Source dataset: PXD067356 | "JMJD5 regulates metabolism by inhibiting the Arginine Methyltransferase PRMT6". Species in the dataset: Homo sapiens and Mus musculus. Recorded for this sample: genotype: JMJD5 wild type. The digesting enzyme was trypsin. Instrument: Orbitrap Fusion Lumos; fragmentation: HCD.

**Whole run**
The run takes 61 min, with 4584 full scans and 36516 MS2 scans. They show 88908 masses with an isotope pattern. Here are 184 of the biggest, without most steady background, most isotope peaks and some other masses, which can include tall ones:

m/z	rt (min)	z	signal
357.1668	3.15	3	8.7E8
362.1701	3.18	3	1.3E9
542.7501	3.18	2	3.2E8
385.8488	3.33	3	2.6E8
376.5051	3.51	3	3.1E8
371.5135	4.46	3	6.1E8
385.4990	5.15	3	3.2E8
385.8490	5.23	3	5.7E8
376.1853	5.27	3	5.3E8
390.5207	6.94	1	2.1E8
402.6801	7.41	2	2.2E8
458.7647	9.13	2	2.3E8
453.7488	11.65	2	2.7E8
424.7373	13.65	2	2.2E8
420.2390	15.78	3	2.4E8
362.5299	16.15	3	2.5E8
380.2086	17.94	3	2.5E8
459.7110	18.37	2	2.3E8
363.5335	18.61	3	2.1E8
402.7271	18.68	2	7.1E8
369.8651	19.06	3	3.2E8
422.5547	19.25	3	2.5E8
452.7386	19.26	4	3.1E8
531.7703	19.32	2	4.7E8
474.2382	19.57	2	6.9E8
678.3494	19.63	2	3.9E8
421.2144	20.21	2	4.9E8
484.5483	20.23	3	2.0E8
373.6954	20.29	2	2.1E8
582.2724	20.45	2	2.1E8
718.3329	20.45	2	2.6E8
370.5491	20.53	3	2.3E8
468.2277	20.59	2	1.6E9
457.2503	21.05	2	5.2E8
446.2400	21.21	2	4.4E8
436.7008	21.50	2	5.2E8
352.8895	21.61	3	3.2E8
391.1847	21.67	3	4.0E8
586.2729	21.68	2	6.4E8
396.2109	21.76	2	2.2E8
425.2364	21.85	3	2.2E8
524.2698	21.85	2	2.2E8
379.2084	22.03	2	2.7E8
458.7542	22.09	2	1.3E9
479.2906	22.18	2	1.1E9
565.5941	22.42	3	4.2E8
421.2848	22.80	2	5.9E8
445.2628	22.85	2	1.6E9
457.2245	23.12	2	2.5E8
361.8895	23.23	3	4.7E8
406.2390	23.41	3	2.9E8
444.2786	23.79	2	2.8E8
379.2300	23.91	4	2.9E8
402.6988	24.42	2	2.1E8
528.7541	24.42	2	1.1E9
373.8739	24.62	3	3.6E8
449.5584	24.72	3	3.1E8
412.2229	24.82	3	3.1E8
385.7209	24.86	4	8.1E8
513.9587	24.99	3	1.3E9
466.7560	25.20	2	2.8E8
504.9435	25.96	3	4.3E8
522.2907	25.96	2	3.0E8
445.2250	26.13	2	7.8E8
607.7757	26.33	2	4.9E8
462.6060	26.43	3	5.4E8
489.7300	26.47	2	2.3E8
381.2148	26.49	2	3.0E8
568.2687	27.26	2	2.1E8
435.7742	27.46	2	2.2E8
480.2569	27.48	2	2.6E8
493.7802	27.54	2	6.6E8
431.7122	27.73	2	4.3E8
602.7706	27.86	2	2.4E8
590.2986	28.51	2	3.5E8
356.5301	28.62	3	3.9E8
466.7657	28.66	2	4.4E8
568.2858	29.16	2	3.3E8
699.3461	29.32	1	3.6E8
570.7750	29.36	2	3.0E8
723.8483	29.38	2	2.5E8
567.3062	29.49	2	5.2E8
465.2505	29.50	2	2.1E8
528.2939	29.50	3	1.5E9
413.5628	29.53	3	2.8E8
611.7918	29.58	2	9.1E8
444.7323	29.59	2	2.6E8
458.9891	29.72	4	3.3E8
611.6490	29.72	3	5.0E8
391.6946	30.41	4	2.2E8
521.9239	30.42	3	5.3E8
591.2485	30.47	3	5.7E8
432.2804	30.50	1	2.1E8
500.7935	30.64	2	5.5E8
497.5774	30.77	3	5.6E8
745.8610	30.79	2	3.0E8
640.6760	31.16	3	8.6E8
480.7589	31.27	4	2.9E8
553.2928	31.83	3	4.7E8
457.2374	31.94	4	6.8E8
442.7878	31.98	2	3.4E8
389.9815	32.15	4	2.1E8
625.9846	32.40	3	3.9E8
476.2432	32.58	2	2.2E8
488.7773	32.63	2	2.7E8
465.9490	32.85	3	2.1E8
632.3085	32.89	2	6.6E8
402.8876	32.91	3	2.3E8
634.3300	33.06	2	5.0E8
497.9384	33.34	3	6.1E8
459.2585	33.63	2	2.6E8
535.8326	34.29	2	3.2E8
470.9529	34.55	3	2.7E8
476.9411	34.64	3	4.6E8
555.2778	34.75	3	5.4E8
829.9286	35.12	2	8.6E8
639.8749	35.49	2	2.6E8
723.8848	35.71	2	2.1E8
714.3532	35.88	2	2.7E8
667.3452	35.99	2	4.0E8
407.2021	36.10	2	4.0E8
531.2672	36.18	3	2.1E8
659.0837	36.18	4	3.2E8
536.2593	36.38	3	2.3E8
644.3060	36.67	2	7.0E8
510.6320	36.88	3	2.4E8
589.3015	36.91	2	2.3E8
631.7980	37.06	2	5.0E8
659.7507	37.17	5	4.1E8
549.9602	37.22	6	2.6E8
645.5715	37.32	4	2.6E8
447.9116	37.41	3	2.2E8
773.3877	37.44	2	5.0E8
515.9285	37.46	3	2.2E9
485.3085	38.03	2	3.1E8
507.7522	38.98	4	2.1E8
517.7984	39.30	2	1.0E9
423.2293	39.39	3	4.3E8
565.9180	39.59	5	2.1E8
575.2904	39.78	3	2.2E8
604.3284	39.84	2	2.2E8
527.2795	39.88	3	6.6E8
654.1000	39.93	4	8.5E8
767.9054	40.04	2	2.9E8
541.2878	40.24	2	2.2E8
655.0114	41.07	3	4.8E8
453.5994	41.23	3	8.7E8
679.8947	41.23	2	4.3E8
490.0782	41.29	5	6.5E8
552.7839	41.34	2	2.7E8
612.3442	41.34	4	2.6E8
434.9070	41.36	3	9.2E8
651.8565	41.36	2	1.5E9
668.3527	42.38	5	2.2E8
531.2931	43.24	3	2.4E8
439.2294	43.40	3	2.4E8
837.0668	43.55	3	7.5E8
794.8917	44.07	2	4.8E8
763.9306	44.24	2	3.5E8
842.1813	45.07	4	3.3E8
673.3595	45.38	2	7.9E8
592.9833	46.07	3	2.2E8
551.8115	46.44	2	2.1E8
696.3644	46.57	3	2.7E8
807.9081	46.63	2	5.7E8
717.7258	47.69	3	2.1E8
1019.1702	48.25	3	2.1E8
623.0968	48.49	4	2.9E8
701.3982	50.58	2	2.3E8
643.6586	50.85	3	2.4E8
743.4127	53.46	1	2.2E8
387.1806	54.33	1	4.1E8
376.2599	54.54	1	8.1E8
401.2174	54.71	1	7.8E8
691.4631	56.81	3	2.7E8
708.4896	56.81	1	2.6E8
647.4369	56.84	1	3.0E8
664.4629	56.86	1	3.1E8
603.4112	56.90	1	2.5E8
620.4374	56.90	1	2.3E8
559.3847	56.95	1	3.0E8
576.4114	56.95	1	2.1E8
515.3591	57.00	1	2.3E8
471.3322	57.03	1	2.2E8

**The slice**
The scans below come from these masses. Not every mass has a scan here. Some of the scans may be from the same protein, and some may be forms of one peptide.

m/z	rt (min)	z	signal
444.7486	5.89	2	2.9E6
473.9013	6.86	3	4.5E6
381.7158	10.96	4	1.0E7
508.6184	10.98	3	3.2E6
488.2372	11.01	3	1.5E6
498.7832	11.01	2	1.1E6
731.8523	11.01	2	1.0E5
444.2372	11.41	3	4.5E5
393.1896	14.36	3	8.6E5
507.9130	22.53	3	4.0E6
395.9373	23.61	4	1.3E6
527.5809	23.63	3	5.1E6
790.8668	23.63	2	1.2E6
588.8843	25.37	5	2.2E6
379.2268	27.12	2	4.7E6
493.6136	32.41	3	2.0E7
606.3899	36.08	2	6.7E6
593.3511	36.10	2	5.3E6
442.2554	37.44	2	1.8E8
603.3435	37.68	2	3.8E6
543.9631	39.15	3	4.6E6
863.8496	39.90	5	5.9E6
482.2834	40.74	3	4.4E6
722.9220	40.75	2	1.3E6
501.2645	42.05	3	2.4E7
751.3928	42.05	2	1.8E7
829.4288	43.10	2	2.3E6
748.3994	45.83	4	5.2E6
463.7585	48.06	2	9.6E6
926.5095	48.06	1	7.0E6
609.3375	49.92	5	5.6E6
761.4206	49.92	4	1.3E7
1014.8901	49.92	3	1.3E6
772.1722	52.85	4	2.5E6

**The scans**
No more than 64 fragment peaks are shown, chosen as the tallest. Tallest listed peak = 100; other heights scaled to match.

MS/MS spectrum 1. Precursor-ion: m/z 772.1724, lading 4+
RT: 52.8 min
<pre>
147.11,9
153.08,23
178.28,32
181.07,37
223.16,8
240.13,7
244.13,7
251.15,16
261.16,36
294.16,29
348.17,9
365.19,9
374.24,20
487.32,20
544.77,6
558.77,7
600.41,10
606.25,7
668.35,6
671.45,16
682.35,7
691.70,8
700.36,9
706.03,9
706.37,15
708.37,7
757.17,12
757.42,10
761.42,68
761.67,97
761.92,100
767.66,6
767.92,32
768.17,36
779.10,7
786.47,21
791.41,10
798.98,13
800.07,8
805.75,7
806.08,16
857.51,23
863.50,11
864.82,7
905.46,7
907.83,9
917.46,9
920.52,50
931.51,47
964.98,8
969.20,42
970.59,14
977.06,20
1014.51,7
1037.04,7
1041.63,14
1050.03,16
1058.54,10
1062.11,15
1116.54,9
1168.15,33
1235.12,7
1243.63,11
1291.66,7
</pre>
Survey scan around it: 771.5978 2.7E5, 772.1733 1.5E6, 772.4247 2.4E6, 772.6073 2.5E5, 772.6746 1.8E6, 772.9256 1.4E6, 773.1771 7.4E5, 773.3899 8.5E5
Fragment matches:
* 147.11 = y1 +K
* 261.16 = y2 +N
* 374.24 = y3 +I
* 487.32 = y4 +L
* 600.41 = y5 +I
* 671.45 = y6 +A
* 786.47 = y7 +D
* 857.51 = y8 +A
* 970.59 = y9 +L
* 1041.63 = y10 +A
* 798.98 = y15^2+
* 863.50 = y16^2+ +E
* 920.52 = y17^2+ +N
* 977.06 = y18^2+ +I
* 1062.11 = y20^2+ +GL
* 1168.15 = y22^2+ +PD
* 779.10 = y22^3+
* 864.82 = y24^3+ +EK
* 907.83 = y25^3+ +E
* 931.51 = y26^3+ +A
* 969.20 = y27^3+ +L
* 181.07 = b1 +(carb)-H
* 294.16 = b2 +L
* 365.19 = b3 +A
* 682.35 = b18^3+
* 1058.54 = b19^2+ +A
* 706.03 = b19^3+
* 805.75 = b22^3+ +LAD
* 1243.63 = b23^2+ +A
* 244.13 = y2-17
* 1116.54 = b10-17
* 558.77 = b10-17^2+
* 964.98 = b17-17^2+
* 1014.51 = b18-17^2+
* 1050.03 = b19-17^2+
* 1235.12 = b23-17^2+
* 1291.66 = b24-17^2+
* 153.08 = a1
* 767.92 = precursor-17^4+
* 706.37 = b19^3+ isotope
* 768.17 = precursor-17^4+ isotope
* 806.08 = b22^3+ isotope
Peptide: (carb)-HLAEEKPDGLINEATRQVALADAILINK
Assignment confidence: 85%
Source protein: Zinc-regulated GTPase metalloprotein activator 1B (ZNG1B, Q8IUF1)

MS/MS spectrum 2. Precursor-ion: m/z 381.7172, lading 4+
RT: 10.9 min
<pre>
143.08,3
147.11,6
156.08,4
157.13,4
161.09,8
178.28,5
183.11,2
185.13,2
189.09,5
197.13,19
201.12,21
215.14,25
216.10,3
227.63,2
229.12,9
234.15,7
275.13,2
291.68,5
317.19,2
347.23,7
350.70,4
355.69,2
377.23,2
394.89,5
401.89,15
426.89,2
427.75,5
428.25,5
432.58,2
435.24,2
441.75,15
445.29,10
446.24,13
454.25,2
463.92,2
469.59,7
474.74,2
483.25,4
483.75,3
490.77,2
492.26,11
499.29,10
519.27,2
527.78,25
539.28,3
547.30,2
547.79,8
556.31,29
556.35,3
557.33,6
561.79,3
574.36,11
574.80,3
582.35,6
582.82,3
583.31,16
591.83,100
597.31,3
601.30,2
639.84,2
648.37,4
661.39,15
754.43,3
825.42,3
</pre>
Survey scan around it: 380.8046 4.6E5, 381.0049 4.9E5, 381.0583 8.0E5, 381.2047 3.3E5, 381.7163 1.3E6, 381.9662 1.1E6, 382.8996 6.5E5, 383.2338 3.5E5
Fragment matches:
* 147.11 = y1 +K
* 445.29 = y4 +ARA
* 582.35 = y5 +H
* 291.68 = y5^2+
* 754.43 = y7 +TA
* 499.29 = y9^2+ +SR
* 556.31 = y10^2+ +N
* 591.83 = y11^2+ +A
* 394.89 = y11^3+
* 648.37 = y12^2+ +I
* 432.58 = y12^3+
* 229.12 = b2 +VE
* 490.77 = y9-17^2+
* 547.30 = y10-18^2+
* 547.79 = y10-17^2+
* 582.82 = y11-18^2+
* 583.31 = y11-17^2+
* 201.12 = a2
* 157.13 = IA-28 internal
* 185.13 = IA internal
Peptide: VEIANSRTAHARAK
Assignment confidence: 99%
Source protein: Junctophilin-1 (JPH1, Q9HDC5)

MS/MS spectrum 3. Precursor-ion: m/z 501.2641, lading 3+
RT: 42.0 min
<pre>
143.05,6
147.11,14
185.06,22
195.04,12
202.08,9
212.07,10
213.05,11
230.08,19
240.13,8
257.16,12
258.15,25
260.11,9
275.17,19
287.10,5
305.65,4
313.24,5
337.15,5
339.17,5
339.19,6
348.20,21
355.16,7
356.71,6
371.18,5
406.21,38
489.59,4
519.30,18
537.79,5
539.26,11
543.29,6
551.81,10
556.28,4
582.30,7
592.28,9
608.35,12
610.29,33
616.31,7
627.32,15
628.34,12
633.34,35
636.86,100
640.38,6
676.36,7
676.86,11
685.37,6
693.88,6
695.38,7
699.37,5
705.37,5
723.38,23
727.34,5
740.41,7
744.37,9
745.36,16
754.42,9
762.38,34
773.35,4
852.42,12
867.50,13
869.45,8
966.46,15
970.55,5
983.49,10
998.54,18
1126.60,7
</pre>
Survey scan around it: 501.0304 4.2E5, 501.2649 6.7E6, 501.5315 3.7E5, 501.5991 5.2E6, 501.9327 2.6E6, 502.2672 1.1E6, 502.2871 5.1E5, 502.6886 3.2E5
Fragment matches:
* 147.11 = y1 +K
* 275.17 = y2 +Q
* 406.21 = y3 +M
* 519.30 = y4 +L
* 633.34 = y5 +N
* 762.38 = y6 +E
* 551.81 = y9^2+ +RAI
* 608.35 = y10^2+ +L
* 636.86 = y11^2+ +G
* 693.88 = y12^2+ +N
* 230.08 = b2 +DN
* 287.10 = b3 +G
* 556.28 = b5 +LR
* 627.32 = b6 +A
* 740.41 = b7 +I
* 869.45 = b8 +E
* 983.49 = b9 +N
* 257.16 = y2-18
* 258.15 = y2-17
* 616.31 = y5-17
* 744.37 = y6-18
* 745.36 = y6-17
* 543.29 = y9-17^2+
* 628.34 = y11-17^2+
* 685.37 = y12-17^2+
* 212.07 = b2-18
* 213.05 = b2-17
* 539.26 = b5-17
* 610.29 = b6-17
* 305.65 = b6-17^2+
* 723.38 = b7-17
* 852.42 = b8-17
* 966.46 = b9-17
* 202.08 = a2
* 260.11 = MQ internal
Peptide: DNGLRAIENLMQK
Assignment confidence: 99%
Source protein: Zinc-regulated GTPase metalloprotein activator 1B (ZNG1B, Q8IUF1) (or a close relative)

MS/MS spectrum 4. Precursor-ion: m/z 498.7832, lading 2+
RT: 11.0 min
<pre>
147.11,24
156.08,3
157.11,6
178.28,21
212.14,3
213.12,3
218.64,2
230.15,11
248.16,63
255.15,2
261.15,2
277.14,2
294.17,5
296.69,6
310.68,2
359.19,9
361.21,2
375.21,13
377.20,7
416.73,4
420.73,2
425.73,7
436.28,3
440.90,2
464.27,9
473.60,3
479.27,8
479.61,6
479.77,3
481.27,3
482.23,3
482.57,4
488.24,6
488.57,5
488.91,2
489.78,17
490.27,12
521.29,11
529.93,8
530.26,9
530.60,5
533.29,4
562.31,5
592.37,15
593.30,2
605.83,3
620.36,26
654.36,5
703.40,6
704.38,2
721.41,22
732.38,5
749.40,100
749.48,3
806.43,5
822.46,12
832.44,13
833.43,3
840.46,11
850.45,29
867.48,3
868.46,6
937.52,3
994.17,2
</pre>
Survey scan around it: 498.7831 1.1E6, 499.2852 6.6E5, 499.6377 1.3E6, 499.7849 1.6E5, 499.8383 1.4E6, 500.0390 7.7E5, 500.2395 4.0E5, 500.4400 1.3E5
Fragment matches:
* 147.11 = y1 +K
* 248.16 = y2 +T
* 377.20 = y3 +E
* 533.29 = y5 +GV
* 703.40 = y7 +GL
* 840.46 = y8 +H
* 420.73 = y8^2+
* 294.17 = b2 +RH
* 464.27 = b4 +GL
* 521.29 = b5 +G
* 261.15 = b5^2+
* 620.36 = b6 +V
* 310.68 = b6^2+
* 749.40 = b7 +E
* 375.21 = b7^2+
* 850.45 = b8 +T
* 425.73 = b8^2+
* 230.15 = y2-18
* 359.19 = y3-18
* 277.14 = b2-17
* 732.38 = b7-17
* 832.44 = b8-18
* 833.43 = b8-17
* 416.73 = b8-18^2+
* 436.28 = a4
* 592.37 = a6
* 721.41 = a7
* 822.46 = a8
* 489.78 = precursor-18^2+
* 490.27 = precursor-17^2+
Peptide: RHGLGVETK
Assignment confidence: 99%
Source protein: Junctophilin-1 (JPH1, Q9HDC5)

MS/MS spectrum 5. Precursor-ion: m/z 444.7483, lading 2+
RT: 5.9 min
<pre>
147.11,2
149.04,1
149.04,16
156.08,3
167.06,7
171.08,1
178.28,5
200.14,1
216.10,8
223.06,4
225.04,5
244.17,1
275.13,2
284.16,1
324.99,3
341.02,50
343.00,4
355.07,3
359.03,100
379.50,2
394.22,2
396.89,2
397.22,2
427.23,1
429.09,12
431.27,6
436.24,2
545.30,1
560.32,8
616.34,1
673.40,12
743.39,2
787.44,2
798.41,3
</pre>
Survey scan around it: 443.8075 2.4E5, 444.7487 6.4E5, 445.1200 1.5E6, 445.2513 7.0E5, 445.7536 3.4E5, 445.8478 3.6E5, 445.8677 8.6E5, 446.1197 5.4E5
Fragment matches:
* 147.11 = y1 +K
* 431.27 = y3 +QR
* 560.32 = y4 +E
* 673.40 = y5 +L
* 787.44 = y6 +N
* 394.22 = y6^2+
* 216.10 = b2 +TN
* 436.24 = precursor-17^2+
Peptide: TNLEQRK
Assignment confidence: 99%
Source protein: ATP-dependent RNA helicase A (DHX9, Q08211)

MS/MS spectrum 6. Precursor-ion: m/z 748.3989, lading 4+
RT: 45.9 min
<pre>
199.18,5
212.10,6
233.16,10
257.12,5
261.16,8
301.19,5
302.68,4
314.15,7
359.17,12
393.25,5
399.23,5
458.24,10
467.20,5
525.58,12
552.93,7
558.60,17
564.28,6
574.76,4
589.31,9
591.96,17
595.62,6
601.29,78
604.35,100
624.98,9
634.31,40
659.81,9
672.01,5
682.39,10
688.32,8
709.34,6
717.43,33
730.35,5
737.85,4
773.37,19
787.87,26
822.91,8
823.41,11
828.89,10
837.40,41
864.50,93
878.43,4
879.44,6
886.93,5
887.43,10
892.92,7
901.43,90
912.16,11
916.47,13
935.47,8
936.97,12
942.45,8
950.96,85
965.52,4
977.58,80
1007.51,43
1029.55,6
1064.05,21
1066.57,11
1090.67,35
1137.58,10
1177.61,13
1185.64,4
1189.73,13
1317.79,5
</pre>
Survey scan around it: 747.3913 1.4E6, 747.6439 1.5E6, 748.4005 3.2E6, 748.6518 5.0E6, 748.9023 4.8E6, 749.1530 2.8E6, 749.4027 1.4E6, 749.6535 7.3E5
Fragment matches:
* 393.25 = y3 +FVK
* 604.35 = y5 +PN
* 302.68 = y5^2+
* 717.43 = y6 +L
* 864.50 = y7 +F
* 977.58 = y8 +L
* 1090.67 = y9 +I
* 1189.73 = y10 +V
* 1317.79 = y11 +Q
* 912.16 = y24^3+
* 257.12 = b3 +GAQ
* 314.15 = b4 +G
* 730.35 = b14^2+
* 787.87 = b15^2+ +D
* 525.58 = b15^3+
* 837.40 = b16^2+ +V
* 558.60 = b16^3+
* 901.43 = b17^2+ +Q
* 601.29 = b17^3+
* 950.96 = b18^2+ +V
* 634.31 = b18^3+
* 1007.51 = b19^2+ +I
* 672.01 = b19^3+
* 1064.05 = b20^2+ +L
* 828.89 = b16-17^2+
* 892.92 = b17-17^2+
* 942.45 = b18-17^2+
* 212.10 = PN internal
* 233.16 = LF-28 internal
* 261.16 = LF internal
* 359.17 = PNF internal
* 458.24 = PNFV internal
Peptide: GAQGISC(cam)GRHLANHDVQVILFLPNFVK
Assignment confidence: 99%
Source protein: Enhancer of mRNA-decapping protein 3 (EDC3, Q96F86)
Probable second peptide in the scan: M(ox)YGVLPWNAFPGK [z=2] - y3 301.19, b4 467.20, y8 916.47, y9 1029.55, y11 1185.64

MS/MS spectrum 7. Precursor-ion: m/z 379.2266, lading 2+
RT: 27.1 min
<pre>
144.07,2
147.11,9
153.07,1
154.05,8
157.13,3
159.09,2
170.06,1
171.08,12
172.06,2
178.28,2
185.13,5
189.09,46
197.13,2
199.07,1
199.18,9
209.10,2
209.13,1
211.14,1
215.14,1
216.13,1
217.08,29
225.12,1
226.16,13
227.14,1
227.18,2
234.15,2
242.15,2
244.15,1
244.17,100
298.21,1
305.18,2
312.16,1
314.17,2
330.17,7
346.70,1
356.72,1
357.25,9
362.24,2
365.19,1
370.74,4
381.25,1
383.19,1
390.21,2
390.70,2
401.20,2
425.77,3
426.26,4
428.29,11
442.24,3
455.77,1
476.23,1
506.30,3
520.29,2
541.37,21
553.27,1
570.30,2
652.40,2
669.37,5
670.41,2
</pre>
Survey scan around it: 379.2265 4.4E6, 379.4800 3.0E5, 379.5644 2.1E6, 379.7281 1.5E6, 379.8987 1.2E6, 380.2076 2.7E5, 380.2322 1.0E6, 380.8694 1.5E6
Fragment matches:
* 147.11 = y1 +K
* 244.17 = y2 +P
* 357.25 = y3 +I
* 428.29 = y4 +A
* 541.37 = y5 +L
* 670.41 = y6 +E
* 217.08 = b2 +SE
* 330.17 = b3 +L
* 401.20 = b4 +A
* 226.16 = y2-18
* 227.14 = y2-17
* 652.40 = y6-18
* 199.07 = b2-18
* 312.16 = b3-18
* 383.19 = b4-18
* 189.09 = a2
* 157.13 = LA-28 internal
* 185.13 = LA internal
* 211.14 = IP internal
* 298.21 = LAI internal
* 314.17 = ELA internal
Peptide: SELAIPK
Assignment confidence: 99%
Source protein: Junctophilin-1 (JPH1, Q9HDC5)

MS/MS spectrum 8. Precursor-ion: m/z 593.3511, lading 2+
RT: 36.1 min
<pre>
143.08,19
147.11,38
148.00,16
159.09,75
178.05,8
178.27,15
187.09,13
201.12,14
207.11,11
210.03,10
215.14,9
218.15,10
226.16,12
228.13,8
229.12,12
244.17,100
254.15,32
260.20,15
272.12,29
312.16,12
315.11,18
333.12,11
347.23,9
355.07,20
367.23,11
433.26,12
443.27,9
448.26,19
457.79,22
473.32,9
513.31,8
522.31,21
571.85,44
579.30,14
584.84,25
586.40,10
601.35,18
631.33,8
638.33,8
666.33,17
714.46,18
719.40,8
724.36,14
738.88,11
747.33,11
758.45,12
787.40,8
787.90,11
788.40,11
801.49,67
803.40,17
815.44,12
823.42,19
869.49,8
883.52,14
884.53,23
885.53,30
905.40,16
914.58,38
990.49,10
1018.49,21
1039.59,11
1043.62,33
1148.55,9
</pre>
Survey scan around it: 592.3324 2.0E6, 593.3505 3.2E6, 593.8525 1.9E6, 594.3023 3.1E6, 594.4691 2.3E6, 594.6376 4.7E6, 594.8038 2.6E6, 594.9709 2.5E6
Fragment matches:
* 147.11 = y1 +K
* 218.15 = y2 +A
* 473.32 = y4 +RV
* 586.40 = y5 +L
* 714.46 = y6 +Q
* 801.49 = y7 +S
* 914.58 = y8 +L
* 457.79 = y8^2+
* 1043.62 = y9 +E
* 522.31 = y9^2+
* 143.08 = b1 +(carb)-V
* 272.12 = b2 +E
* 869.49 = b7
* 1039.59 = b9 +VA
* 201.12 = y2-17
* 513.31 = y9-18^2+
* 584.84 = precursor-17^2+
Peptide: (carb)-VELSQLRVAK
Assignment confidence: 85%
Source protein: Large ribosomal subunit protein uL29 (RPL35, P42766)

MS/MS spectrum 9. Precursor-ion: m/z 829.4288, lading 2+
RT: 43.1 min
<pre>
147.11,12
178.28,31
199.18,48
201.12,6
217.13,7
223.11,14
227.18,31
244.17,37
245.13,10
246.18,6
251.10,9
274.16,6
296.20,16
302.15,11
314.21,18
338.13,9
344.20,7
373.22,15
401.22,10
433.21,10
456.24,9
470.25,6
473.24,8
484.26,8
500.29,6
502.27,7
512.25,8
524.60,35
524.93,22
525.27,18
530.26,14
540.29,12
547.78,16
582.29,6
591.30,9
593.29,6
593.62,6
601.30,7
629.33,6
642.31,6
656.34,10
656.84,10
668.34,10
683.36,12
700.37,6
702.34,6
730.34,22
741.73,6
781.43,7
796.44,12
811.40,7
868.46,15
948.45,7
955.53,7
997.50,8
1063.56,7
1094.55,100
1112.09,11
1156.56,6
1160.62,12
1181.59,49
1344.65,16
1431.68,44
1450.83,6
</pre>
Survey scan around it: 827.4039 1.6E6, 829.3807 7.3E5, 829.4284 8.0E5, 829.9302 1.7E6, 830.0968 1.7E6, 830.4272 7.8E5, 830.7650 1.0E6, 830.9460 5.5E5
Fragment matches:
* 147.11 = y1 +K
* 246.18 = y2 +V
* 540.29 = y4 +YM
* 668.34 = y5 +Q
* 781.43 = y6 +L
* 868.46 = y7 +S
* 997.50 = y8 +E
* 1094.55 = y9 +P
* 547.78 = y9^2+
* 1181.59 = y10 +S
* 591.30 = y10^2+
* 1344.65 = y11 +Y
* 1431.68 = y12 +S
* 227.18 = b2 +LL
* 314.21 = b3 +S
* 582.29 = y10-18^2+
* 296.20 = b3-18
* 199.18 = a2
* 201.12 = LS internal
* 223.11 = SY-28 internal
* 251.10 = SY internal
* 338.13 = SYS internal
Peptide: LLSYSPESLQYMVK
Assignment confidence: 99%
Source protein: tRNA (32-2'-O)-methyltransferase regulator THADA (THADA, Q6YHU6)

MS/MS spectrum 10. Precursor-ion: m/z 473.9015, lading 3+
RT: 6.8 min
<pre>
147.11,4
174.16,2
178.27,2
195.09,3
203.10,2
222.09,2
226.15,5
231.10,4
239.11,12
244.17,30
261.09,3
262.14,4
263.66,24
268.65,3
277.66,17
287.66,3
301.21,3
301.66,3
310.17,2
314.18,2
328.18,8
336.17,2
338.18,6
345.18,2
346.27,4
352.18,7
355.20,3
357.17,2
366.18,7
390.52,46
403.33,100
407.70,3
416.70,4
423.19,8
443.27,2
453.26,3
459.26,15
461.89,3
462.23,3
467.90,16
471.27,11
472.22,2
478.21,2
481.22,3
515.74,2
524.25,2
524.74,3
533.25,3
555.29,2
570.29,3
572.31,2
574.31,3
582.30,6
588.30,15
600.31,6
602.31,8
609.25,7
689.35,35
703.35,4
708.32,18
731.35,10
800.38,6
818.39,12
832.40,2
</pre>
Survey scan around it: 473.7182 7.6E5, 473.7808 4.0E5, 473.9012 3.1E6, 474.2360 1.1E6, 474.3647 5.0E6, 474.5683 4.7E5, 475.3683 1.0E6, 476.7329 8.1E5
Fragment matches:
* 147.11 = y1 +K
* 244.17 = y2 +P
* 459.26 = y4 +SQ
* 588.30 = y5 +E
* 689.35 = y6 +T
* 345.18 = y6^2+
* 818.39 = y7 +E
* 471.27 = b4
* 602.31 = b5 +M
* 301.66 = b5^2+
* 731.35 = b6 +E
* 366.18 = b6^2+
* 832.40 = b7 +T
* 416.70 = b7^2+
* 481.22 = b8^2+ +E
* 524.74 = b9^2+ +S
* 226.15 = y2-18
* 355.20 = y3-17
* 570.29 = y5-18
* 336.17 = y6-18^2+
* 800.38 = y7-18
* 453.26 = b4-18
* 357.17 = b6-18^2+
* 407.70 = b7-18^2+
* 472.22 = b8-18^2+
* 515.74 = b9-18^2+
* 443.27 = a4
* 574.31 = a5
* 703.35 = a6
* 467.90 = precursor-18^3+
Peptide: RKGEMETESQPK
Assignment confidence: 99%
Source protein: PABIR family member 2 (PABIR2, Q7Z309)

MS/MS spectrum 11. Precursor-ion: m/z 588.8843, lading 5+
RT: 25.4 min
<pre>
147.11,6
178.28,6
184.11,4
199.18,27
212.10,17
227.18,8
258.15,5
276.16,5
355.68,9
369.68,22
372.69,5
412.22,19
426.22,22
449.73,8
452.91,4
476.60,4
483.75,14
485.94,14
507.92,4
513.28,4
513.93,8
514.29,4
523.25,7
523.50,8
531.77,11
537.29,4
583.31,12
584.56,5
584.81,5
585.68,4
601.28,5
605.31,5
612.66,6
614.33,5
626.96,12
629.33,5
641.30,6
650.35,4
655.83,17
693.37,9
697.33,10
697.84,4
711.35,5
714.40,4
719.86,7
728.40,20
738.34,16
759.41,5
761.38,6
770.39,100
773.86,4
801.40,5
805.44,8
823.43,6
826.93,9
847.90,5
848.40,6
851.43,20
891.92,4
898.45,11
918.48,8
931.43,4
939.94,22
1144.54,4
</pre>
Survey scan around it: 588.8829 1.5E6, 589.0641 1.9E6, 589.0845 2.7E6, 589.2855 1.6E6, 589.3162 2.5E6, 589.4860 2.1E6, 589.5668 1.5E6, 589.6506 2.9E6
Fragment matches:
* 147.11 = y1 +K
* 629.33 = y5
* 1144.54 = y9
* 641.30 = y10^2+ +H
* 697.84 = y11^2+ +L
* 847.90 = y14^2+ +NGE
* 939.94 = y16^2+ +PS
* 626.96 = y16^3+
* 697.33 = y18^3+ +PN
* 601.28 = b5
* 738.34 = b6 +H
* 369.68 = b6^2+
* 851.43 = b7 +I
* 426.22 = b7^2+
* 531.77 = b9^2+ +PN
* 773.86 = b14^2+
* 931.43 = y16-17^2+
* 523.25 = b9-17^2+
* 823.43 = a7
* 848.40 = y14^2+ isotope
Peptide: YSGRHHIPNPSNGELHSQYHGYYVK
Assignment confidence: 90%
Source protein: Junctophilin-1 (JPH1, Q9HDC5)

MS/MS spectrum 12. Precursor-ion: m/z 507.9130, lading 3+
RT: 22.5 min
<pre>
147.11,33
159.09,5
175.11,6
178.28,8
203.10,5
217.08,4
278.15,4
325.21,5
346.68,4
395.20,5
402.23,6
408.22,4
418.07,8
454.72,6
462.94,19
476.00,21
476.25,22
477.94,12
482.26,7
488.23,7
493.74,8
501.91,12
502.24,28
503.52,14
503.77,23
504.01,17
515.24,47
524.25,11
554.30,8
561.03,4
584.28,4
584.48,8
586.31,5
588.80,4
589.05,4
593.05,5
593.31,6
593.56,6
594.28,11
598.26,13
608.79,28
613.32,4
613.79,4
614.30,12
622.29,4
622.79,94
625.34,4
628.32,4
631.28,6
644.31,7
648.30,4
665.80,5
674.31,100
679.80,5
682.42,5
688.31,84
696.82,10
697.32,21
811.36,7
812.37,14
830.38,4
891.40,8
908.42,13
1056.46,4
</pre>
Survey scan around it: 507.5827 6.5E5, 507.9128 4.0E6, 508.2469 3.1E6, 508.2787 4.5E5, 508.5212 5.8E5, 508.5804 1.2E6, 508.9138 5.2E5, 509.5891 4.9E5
Fragment matches:
* 147.11 = y1 +K
* 278.15 = y2 +M
* 346.68 = y6^2+
* 908.42 = y8 +SE
* 454.72 = y8^2+
* 515.24 = b5
* 614.30 = b6 +V
* 830.38 = b8 +SE
* 493.74 = b9^2+ +R
* 594.28 = b11^2+ +SN
* 622.79 = b12^2+ +G
* 688.31 = b13^2+ +M
* 891.40 = y8-17
* 524.25 = y10-17^2+
* 674.31 = y13-18^2+
* 812.37 = b8-18
* 613.79 = b12-18^2+
* 679.80 = b13-17^2+
* 586.31 = a6
* 501.91 = precursor-18^3+
* 502.24 = precursor-17^3+
* 217.08 = SE internal
Peptide: RN(-nh3)GFGVSERSNGMK
Assignment confidence: 60%
Source protein: Junctophilin-1 (JPH1, Q9HDC5), if the peptide is right

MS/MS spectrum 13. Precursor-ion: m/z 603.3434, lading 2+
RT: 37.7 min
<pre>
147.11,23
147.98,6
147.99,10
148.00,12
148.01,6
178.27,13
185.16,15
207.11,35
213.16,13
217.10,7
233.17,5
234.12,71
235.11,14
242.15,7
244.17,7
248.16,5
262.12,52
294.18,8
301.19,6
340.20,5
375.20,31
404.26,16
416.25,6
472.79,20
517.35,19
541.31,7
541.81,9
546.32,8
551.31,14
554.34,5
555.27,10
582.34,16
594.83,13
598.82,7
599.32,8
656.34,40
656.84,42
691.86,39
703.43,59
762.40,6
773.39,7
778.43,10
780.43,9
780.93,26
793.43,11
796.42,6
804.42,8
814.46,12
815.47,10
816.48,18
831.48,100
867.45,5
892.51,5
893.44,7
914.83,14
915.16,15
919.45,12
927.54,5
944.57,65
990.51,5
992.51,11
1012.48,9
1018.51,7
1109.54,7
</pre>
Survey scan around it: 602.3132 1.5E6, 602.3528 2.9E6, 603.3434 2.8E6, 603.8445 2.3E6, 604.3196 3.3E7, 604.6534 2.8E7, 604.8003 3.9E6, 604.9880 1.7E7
Fragment matches:
* 147.11 = y1 +K
* 248.16 = y2 +T
* 404.26 = y3 +R
* 517.35 = y4 +I
* 703.43 = y5 +W
* 831.48 = y6 +Q
* 416.25 = y6^2+
* 944.57 = y7 +I
* 472.79 = y7^2+
* 546.32 = y8^2+ +F
* 262.12 = b2 +NF
* 375.20 = b3 +I
* 814.46 = y6-17
* 927.54 = y7-17
* 234.12 = a2
* 594.83 = precursor-17^2+
* 242.15 = IQ internal
* 541.31 = IQWI internal
Peptide: NFIQWIRTK
Assignment confidence: 99%
Source protein: RPA-related protein RADX (RADX, Q6NSI4)

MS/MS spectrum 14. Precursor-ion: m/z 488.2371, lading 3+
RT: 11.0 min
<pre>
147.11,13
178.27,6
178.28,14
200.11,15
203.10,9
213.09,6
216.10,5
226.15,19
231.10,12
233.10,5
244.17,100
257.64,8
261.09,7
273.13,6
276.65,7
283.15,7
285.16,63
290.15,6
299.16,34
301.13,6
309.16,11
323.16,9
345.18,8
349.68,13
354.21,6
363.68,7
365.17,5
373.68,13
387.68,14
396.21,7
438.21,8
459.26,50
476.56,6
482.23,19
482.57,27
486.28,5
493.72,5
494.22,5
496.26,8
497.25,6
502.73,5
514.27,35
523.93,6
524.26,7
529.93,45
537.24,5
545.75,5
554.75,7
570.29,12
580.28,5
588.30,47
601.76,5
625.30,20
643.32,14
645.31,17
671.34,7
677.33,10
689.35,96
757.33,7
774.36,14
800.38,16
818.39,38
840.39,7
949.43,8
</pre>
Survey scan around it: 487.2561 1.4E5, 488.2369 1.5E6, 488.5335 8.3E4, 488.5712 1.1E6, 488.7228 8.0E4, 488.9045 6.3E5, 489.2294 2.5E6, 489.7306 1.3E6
Against scan 10, this peptide measures about 43.01 Da heavier. Recurring here: scan 10's y1, y2, y4, y5, y6, y6^2+ and y7. Moved by the same mass, divided by the ion's charge: that scan's b4 to 514.27, b5 to 645.31, b5^2+ to 323.16, b6 to 774.36, b6^2+ to 387.68.
Fragment matches:
* 147.11 = y1 +K
* 244.17 = y2 +P
* 459.26 = y4 +SQ
* 588.30 = y5 +E
* 689.35 = y6 +T
* 345.18 = y6^2+
* 818.39 = y7 +E
* 949.43 = y8 +M
* 200.11 = b1 +(carb)-R
* 514.27 = b4 +KGE
* 257.64 = b4^2+
* 645.31 = b5 +M
* 323.16 = b5^2+
* 774.36 = b6 +E
* 387.68 = b6^2+
* 438.21 = b7^2+ +T
* 502.73 = b8^2+ +E
* 226.15 = y2-18
* 354.21 = y3-18
* 570.29 = y5-18
* 671.34 = y6-18
* 800.38 = y7-18
* 496.26 = b4-18
* 497.25 = b4-17
* 757.33 = b6-17
* 493.72 = b8-18^2+
* 494.22 = b8-17^2+
* 537.24 = b9-18^2+
* 601.76 = b10-17^2+
* 486.28 = a4
* 482.23 = precursor-18^3+
* 482.57 = precursor-17^3+
* 203.10 = ET-28 internal
* 213.09 = ET-18 internal
* 216.10 = SQ internal
* 231.10 = ET internal
* 233.10 = EM-28 internal
* 261.09 = EM internal
Peptide: (carb)-RKGEMETESQPK
Assignment confidence: 85%
Source protein: PABIR family member 2 (PABIR2, Q7Z309)

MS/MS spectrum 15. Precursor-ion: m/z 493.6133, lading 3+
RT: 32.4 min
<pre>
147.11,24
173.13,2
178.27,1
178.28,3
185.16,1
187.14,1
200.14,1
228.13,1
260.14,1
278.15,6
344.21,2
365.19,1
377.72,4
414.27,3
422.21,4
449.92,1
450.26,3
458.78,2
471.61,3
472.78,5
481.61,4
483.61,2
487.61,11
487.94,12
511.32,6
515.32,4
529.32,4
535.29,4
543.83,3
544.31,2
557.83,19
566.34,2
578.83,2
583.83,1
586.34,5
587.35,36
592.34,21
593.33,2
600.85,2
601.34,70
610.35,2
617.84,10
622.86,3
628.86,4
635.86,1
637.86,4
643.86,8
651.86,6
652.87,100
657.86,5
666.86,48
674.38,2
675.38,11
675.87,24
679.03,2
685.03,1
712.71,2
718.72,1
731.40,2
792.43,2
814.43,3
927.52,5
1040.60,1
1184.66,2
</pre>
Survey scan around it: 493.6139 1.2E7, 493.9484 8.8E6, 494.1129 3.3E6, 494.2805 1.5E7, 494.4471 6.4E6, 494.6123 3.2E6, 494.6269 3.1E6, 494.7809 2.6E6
Fragment matches:
* 147.11 = y1 +K
* 278.15 = y2 +M
* 365.19 = y3 +S
* 422.21 = y4 +G
* 535.29 = y5 +L
* 792.43 = y8 +GSL
* 228.13 = b3 +GGL
* 344.21 = b6^2+ +FRR
* 472.78 = b9^2+ +GSL
* 529.32 = b10^2+ +L
* 557.83 = b11^2+ +G
* 601.34 = b12^2+ +S
* 666.86 = b13^2+ +M
* 260.14 = y2-18
* 544.31 = y10-17^2+
* 617.84 = y11-17^2+
* 674.38 = y12-17^2+
* 814.43 = b8-17
* 927.52 = b9-17
* 1040.60 = b10-17
* 1184.66 = b12-17
* 592.34 = b12-18^2+
* 657.86 = b13-18^2+
* 200.14 = a3
* 487.61 = precursor-18^3+
* 487.94 = precursor-17^3+
Peptide: GGLFRRGSLLGSMK
Assignment confidence: 99%
Source protein: Junctophilin-1 (JPH1, Q9HDC5)

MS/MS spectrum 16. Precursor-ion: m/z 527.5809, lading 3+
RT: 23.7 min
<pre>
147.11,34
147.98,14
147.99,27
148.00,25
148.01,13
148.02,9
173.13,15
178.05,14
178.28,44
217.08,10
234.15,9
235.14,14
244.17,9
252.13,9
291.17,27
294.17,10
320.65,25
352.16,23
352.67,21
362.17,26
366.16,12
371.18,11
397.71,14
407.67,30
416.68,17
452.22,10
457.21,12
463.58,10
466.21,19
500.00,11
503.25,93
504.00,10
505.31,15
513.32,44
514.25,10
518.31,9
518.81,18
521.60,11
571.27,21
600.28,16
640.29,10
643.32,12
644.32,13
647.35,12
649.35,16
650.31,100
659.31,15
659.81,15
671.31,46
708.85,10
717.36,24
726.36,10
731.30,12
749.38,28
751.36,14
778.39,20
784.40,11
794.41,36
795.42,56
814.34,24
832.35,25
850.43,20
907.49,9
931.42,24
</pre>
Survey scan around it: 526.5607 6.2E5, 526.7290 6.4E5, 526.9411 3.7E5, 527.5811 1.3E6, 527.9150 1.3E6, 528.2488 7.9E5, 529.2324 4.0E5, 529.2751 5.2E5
Fragment matches:
* 147.11 = y1 +K
* 234.15 = y2 +S
* 291.17 = y3 +G
* 503.25 = y5 +PD
* 252.13 = y5^2+
* 650.31 = y6 +F
* 749.38 = y7 +V
* 850.43 = y8 +T
* 294.17 = b2 +RH
* 514.25 = b4 +GY
* 571.27 = b5 +G
* 731.30 = b6 +C(cam)
* 366.16 = b6^2+
* 832.35 = b7 +T
* 416.68 = b7^2+
* 931.42 = b8 +V
* 466.21 = b8^2+
* 814.34 = b7-18
* 407.67 = b7-18^2+
* 457.21 = b8-18^2+
Peptide: RHGYGC(cam)TVFPDGSK
Assignment confidence: 99%
Source protein: Junctophilin-1 (JPH1, Q9HDC5)

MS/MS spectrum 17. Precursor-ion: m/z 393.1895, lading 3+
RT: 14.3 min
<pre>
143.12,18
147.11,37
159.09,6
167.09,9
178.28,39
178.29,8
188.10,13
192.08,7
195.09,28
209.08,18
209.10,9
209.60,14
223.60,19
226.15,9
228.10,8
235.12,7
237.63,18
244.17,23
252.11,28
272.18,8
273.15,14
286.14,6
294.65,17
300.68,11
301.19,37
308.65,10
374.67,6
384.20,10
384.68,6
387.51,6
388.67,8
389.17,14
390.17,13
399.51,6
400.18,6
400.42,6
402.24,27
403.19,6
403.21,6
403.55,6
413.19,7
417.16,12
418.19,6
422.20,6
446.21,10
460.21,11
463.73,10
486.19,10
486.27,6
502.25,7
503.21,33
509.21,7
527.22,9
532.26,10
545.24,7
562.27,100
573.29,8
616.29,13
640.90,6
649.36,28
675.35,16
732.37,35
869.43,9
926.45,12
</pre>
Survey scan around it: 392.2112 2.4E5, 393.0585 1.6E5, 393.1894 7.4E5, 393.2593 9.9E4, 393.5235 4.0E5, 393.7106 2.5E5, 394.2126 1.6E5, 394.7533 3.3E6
Fragment matches:
* 147.11 = y1 +K
* 244.17 = y2 +P
* 301.19 = y3 +G
* 402.24 = y4 +T
* 562.27 = y5 +C(cam)
* 675.35 = y6 +I
* 732.37 = y7 +G
* 869.43 = y8 +H
* 926.45 = y9 +G
* 463.73 = y9^2+
* 532.26 = y10^2+ +H
* 252.11 = b2 +(carb)-AH
* 223.60 = b4^2+ +GH
* 503.21 = b5 +G
* 616.29 = b6 +I
* 308.65 = b6^2+
* 388.67 = b7^2+ +C(cam)
* 226.15 = y2-18
* 545.24 = y5-17
* 387.51 = precursor-17^3+
* 167.09 = HG-28 internal
* 195.09 = HG internal
* 389.17 = HGHG internal
Peptide: (carb)-AHGHGIC(cam)TGPK
Assignment confidence: 80%
Source protein: Junctophilin-1 (JPH1, Q9HDC5) (or a close relative), if the peptide is right

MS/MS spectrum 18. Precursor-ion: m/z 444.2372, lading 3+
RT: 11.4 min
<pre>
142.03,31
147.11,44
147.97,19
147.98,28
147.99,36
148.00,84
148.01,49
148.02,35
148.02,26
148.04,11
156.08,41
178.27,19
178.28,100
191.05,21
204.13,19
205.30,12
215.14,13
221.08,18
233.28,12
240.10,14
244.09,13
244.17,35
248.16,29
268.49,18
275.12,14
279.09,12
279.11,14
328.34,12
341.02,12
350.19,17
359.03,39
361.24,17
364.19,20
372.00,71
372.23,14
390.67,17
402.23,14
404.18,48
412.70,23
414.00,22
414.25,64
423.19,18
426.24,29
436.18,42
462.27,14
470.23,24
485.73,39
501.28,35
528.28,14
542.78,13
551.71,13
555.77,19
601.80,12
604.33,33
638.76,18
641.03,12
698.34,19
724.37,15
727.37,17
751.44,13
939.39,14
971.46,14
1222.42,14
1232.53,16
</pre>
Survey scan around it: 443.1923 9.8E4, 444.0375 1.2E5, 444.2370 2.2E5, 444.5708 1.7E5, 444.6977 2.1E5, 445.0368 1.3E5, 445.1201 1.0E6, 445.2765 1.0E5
Fragment matches:
* 147.11 = y1 +K
* 248.16 = y2 +T
* 361.24 = y3 +L
* 604.33 = y5 +NE
* 372.23 = b3 +SKR
* 501.28 = b4 +E
* 727.37 = b6 +PE
* 364.19 = b6^2+
* 485.73 = b8^2+ +NE
* 412.70 = b7-17^2+
Peptide: SKREPENELTK
Assignment confidence: 99%
Source protein: tRNA (32-2'-O)-methyltransferase regulator THADA (THADA, Q6YHU6)

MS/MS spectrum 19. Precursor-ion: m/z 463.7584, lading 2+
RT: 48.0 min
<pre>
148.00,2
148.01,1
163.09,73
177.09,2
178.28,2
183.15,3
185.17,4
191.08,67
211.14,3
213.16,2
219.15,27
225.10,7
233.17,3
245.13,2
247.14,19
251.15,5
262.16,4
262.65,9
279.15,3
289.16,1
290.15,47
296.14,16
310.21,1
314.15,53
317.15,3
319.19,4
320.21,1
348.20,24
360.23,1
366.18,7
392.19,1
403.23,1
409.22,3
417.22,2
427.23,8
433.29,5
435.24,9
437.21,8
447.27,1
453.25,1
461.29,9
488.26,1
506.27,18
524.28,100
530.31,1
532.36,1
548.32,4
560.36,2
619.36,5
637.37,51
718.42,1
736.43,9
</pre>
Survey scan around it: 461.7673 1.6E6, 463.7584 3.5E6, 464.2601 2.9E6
Fragment matches:
* 177.09 = y2 +SA
* 314.15 = y3 +H
* 427.23 = y4 +L
* 524.28 = y5 +P
* 262.65 = y5^2+
* 637.37 = y6 +I
* 319.19 = y6^2+
* 736.43 = y7 +V
* 191.08 = b1 +(carb)-F
* 290.15 = b2 +V
* 403.23 = b3 +I
* 296.14 = y3-18
* 409.22 = y4-18
* 506.27 = y5-18
* 619.36 = y6-18
* 718.42 = y7-18
* 163.09 = a1
* 262.16 = a2
* 183.15 = IP-28 internal
* 185.17 = VI-28 internal
* 211.14 = IP internal
* 213.16 = VI internal
* 225.10 = HS internal
* 251.15 = LH internal
* 310.21 = VIP internal
* 348.20 = PLH internal
* 435.24 = PLHS internal
* 461.29 = IPLH internal
Peptide: (carb)-FVIPLHSA
Assignment confidence: 90%
Source protein: Enhancer of mRNA-decapping protein 3 (EDC3, Q96F86)

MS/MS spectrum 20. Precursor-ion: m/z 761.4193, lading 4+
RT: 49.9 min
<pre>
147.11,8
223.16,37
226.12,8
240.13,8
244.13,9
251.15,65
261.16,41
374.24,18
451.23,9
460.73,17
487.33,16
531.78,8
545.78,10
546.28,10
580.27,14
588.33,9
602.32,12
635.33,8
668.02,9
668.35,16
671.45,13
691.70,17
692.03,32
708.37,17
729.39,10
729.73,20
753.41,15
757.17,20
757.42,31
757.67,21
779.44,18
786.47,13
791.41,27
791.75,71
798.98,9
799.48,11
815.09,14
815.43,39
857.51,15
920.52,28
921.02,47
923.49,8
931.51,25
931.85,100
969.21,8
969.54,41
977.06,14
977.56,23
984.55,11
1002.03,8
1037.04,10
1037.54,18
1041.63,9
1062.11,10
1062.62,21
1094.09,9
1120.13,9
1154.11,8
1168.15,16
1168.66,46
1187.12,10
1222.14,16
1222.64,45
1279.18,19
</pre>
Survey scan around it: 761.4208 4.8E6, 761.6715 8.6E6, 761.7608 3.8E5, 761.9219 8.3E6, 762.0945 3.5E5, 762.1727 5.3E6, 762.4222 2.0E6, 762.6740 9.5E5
Relative to scan 1, the neutral mass is about 43.01 Da lighter. The peaks in common include scan 1's y10, y15^2+, y17^2+, y18^2+, y20^2+, y22^2+, y26^3+ and y27^3+. Shifted by that mass, divided by the ion's charge: scan 1's b2 to 251.15, b18^3+ to 668.02, b19^2+ to 1037.04, b19^3+ to 691.70, b22^3+ to 791.41.
Fragment matches:
* 147.11 = y1 +K
* 261.16 = y2 +N
* 374.24 = y3 +I
* 487.33 = y4 +L
* 671.45 = y6 +AI
* 786.47 = y7 +D
* 857.51 = y8 +A
* 1041.63 = y10 +AL
* 798.98 = y15^2+
* 920.52 = y17^2+ +NE
* 977.06 = y18^2+ +I
* 1062.11 = y20^2+ +GL
* 1168.15 = y22^2+ +PD
* 931.51 = y26^3+
* 969.21 = y27^3+ +L
* 251.15 = b2 +HL
* 451.23 = b4 +AE
* 226.12 = b4^2+
* 580.27 = b5 +E
* 708.37 = b6 +K
* 460.73 = b8^2+ +PD
* 545.78 = b10^2+ +GL
* 602.32 = b11^2+ +I
* 668.02 = b18^3+
* 1037.04 = b19^2+ +A
* 691.70 = b19^3+
* 729.39 = b20^3+ +L
* 791.41 = b22^3+ +AD
* 1222.14 = b23^2+ +A
* 815.09 = b23^3+
* 244.13 = y2-17
* 223.16 = a2
* 757.17 = precursor-17^4+
* 546.28 = b10^2+ isotope
* 668.35 = b18^3+ isotope
* 692.03 = b19^3+ isotope
* 729.73 = b20^3+ isotope
* 757.42 = precursor-17^4+ isotope
* 757.67 = precursor-17^4+ 2nd isotope
* 791.75 = b22^3+ isotope
* 799.48 = y15^2+ isotope
* 815.43 = b23^3+ isotope
* 921.02 = y17^2+ isotope
* 977.56 = y18^2+ isotope
* 1037.54 = b19^2+ isotope
* 1062.62 = y20^2+ isotope
* 1222.64 = b23^2+ isotope
Peptide: HLAEEKPDGLINEATRQVALADAILINK
Assignment confidence: 99%
Source protein: Zinc-regulated GTPase metalloprotein activator 1B (ZNG1B, Q8IUF1)

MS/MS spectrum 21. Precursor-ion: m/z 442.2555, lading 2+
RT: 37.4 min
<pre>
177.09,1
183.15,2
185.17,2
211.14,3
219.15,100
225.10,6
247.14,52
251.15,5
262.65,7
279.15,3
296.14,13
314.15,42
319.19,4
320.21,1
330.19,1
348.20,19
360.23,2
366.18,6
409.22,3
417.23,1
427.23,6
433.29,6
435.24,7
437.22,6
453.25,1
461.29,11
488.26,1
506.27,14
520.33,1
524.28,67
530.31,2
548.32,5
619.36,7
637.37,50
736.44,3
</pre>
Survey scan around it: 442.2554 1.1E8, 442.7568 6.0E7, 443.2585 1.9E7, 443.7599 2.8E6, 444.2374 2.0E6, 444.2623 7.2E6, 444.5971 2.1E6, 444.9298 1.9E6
Against scan 19, this peptide measures about 43.01 Da lighter. Shared peaks include that scan's y2, y3, y4, y5, y5^2+, y6, y6^2+ and y7. Moved by the same mass: that scan's b2 to 247.14, b3 to 360.23.
Fragment matches:
* 177.09 = y2 +SA
* 314.15 = y3 +H
* 427.23 = y4 +L
* 524.28 = y5 +P
* 262.65 = y5^2+
* 637.37 = y6 +I
* 319.19 = y6^2+
* 736.44 = y7 +V
* 247.14 = b2 +FV
* 360.23 = b3 +I
* 296.14 = y3-18
* 409.22 = y4-18
* 506.27 = y5-18
* 619.36 = y6-18
* 219.15 = a2
* 183.15 = IP-28 internal
* 211.14 = IP internal
* 225.10 = HS internal
* 251.15 = LH internal
* 348.20 = PLH internal
* 435.24 = PLHS internal
* 461.29 = IPLH internal
Peptide: FVIPLHSA
Assignment confidence: 99%
Source protein: Enhancer of mRNA-decapping protein 3 (EDC3, Q96F86)

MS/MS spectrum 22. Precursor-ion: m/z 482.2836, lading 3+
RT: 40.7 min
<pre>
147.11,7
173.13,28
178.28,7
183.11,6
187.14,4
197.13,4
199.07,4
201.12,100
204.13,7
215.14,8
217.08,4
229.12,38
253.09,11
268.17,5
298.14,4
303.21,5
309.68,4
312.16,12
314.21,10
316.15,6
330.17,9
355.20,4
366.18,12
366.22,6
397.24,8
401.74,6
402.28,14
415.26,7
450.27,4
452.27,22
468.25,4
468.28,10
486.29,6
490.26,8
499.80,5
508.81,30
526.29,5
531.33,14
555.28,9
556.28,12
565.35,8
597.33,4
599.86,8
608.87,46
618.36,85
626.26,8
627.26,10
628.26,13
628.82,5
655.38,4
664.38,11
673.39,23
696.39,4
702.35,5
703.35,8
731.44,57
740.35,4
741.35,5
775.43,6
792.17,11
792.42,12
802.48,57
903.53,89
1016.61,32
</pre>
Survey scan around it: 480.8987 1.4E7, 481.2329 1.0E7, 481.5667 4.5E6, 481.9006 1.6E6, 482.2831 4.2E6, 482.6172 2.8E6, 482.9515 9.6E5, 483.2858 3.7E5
Fragment matches:
* 147.11 = y1 +K
* 303.21 = y2 +R
* 402.28 = y3 +V
* 531.33 = y4 +E
* 618.36 = y5 +S
* 309.68 = y5^2+
* 731.44 = y6 +I
* 366.22 = y6^2+
* 802.48 = y7 +A
* 401.74 = y7^2+
* 903.53 = y8 +T
* 452.27 = y8^2+
* 1016.61 = y9 +L
* 508.81 = y9^2+
* 565.35 = y10^2+ +L
* 608.87 = y11^2+ +S
* 673.39 = y12^2+ +E
* 229.12 = b2 +VE
* 316.15 = b3 +S
* 499.80 = y9-18^2+
* 599.86 = y11-18^2+
* 664.38 = y12-18^2+
* 298.14 = b3-18
* 696.39 = b7-18
* 201.12 = a2
* 187.14 = LT-28 internal
* 197.13 = LT-18 internal
* 199.07 = ES-18 internal
* 215.14 = LT internal
* 217.08 = ES internal
* 312.16 = ESL-18 internal
* 314.21 = SLL internal
* 330.17 = ESL internal
* 415.26 = SLLT internal
Peptide: VESLLTAISEVRK
Assignment confidence: 99%
Source protein: RPA-related protein RADX (RADX, Q6NSI4)

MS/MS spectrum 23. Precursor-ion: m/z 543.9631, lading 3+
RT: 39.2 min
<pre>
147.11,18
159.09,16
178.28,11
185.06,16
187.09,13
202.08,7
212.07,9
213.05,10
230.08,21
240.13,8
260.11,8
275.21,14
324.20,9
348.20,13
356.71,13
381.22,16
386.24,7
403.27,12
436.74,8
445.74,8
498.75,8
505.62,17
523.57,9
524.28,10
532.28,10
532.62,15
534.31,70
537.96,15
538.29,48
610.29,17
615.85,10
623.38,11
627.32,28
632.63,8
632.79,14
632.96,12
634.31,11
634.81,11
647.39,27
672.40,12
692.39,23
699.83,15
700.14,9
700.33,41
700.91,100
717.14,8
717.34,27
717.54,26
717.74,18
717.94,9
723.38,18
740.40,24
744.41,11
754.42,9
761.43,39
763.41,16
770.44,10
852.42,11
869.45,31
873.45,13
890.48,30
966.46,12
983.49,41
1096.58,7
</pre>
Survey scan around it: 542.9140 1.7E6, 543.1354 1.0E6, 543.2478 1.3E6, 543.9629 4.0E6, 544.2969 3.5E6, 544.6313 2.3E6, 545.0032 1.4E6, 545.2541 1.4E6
Compared with scan 3, the neutral mass is about 128.10 Da heavier. Shared peaks include that scan's b2, b6, b7, b8, b9 and y1. Shifted by that mass: that scan's y2 to 403.27 (y3 here), y3 to 534.31 (y4 here), y4 to 647.39 (y5 here), y5 to 761.43 (y6 here), y6 to 890.48 (y7 here).
Fragment matches:
* 147.11 = y1 +K
* 275.21 = y2 +K
* 403.27 = y3 +Q
* 534.31 = y4 +M
* 647.39 = y5 +L
* 324.20 = y5^2+
* 761.43 = y6 +N
* 381.22 = y6^2+
* 890.48 = y7 +E
* 445.74 = y7^2+
* 615.85 = y10^2+ +RAI
* 672.40 = y11^2+ +L
* 700.91 = y12^2+ +G
* 505.62 = y13^3+ +N
* 230.08 = b2 +DN
* 627.32 = b6
* 740.40 = b7 +I
* 869.45 = b8 +E
* 983.49 = b9 +N
* 1096.58 = b10 +L
* 386.24 = y3-17
* 744.41 = y6-17
* 873.45 = y7-17
* 436.74 = y7-18^2+
* 692.39 = y12-17^2+
* 212.07 = b2-18
* 213.05 = b2-17
* 610.29 = b6-17
* 723.38 = b7-17
* 852.42 = b8-17
* 966.46 = b9-17
* 202.08 = a2
* 537.96 = precursor-18^3+
* 538.29 = precursor-17^3+
* 260.11 = MQ internal
Peptide: DNGLRAIENLMQKK
Assignment confidence: 99%
Source protein: Zinc-regulated GTPase metalloprotein activator 1B (ZNG1B, Q8IUF1) (or a close relative)

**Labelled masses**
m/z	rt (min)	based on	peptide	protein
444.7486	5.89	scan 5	TNLEQRK	DHX9
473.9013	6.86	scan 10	RKGEMETESQPK	PABIR2
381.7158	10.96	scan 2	VEIANSRTAHARAK	JPH1
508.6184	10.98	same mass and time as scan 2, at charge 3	VEIANSRTAHARAK	JPH1
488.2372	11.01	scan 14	(carb)-RKGEMETESQPK	PABIR2
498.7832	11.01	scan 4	RHGLGVETK	JPH1
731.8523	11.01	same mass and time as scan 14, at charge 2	(carb)-RKGEMETESQPK	PABIR2
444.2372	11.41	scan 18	SKREPENELTK	THADA
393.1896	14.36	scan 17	(carb)-AHGHGIC(cam)TGPK (uncertain)	JPH1 (or a close relative), if the peptide is right
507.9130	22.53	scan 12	RN(-nh3)GFGVSERSNGMK (uncertain)	JPH1, if the peptide is right
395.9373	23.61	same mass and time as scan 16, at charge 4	RHGYGC(cam)TVFPDGSK	JPH1
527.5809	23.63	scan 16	RHGYGC(cam)TVFPDGSK	JPH1
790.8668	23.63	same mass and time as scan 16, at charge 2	RHGYGC(cam)TVFPDGSK	JPH1
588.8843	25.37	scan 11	YSGRHHIPNPSNGELHSQYHGYYVK	JPH1
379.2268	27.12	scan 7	SELAIPK	JPH1
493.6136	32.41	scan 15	GGLFRRGSLLGSMK	JPH1
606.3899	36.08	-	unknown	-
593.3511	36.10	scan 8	(carb)-VELSQLRVAK	RPL35
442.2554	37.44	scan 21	FVIPLHSA	EDC3
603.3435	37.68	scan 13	NFIQWIRTK	RADX
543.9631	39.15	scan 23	DNGLRAIENLMQKK	ZNG1B (or a close relative)
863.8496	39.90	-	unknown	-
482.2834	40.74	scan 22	VESLLTAISEVRK	RADX
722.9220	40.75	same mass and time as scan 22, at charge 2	VESLLTAISEVRK	RADX
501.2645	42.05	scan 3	DNGLRAIENLMQK	ZNG1B (or a close relative)
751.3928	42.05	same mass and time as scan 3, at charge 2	DNGLRAIENLMQK	ZNG1B (or a close relative)
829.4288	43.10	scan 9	LLSYSPESLQYMVK	THADA
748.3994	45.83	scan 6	GAQGISC(cam)GRHLANHDVQVILFLPNFVK	EDC3
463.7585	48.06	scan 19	(carb)-FVIPLHSA	EDC3
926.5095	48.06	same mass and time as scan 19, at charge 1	(carb)-FVIPLHSA	EDC3
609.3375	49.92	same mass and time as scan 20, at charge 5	HLAEEKPDGLINEATRQVALADAILINK	ZNG1B
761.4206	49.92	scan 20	HLAEEKPDGLINEATRQVALADAILINK	ZNG1B
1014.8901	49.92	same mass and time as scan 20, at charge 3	HLAEEKPDGLINEATRQVALADAILINK	ZNG1B
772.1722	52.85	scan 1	(carb)-HLAEEKPDGLINEATRQVALADAILINK	ZNG1B

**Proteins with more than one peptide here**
- Scans 1, 3, 20 and 23: 3 peptides of Zinc-regulated GTPase metalloprotein activator 1B (ZNG1B, Q8IUF1). These scans cover residues 114-127 and 177-204 of its 395 residues. 2 of the peptides could also come from a close relative.
- Scans 2, 4, 7, 11, 15 and 16: 6 peptides of Junctophilin-1 (JPH1, Q9HDC5). These scans cover residues 69-77, 209-222, 313-326, 374-387, 532-556 and 612-618 of its 661 residues. Scans 12 and 17 may belong here too.
- Scans 6, 19 and 21: 2 peptides of Enhancer of mRNA-decapping protein 3 (EDC3, Q96F86). These scans cover residues 347-373 and 501-508 of its 508 residues.
- Scans 9 and 18: 2 peptides of tRNA (32-2'-O)-methyltransferase regulator THADA (THADA, Q6YHU6). These scans cover residues 553-566 and 708-718 of its 1953 residues.
- Scans 13 and 22: 2 peptides of RPA-related protein RADX (RADX, Q6NSI4). These scans cover residues 484-492 and 525-537 of its 855 residues.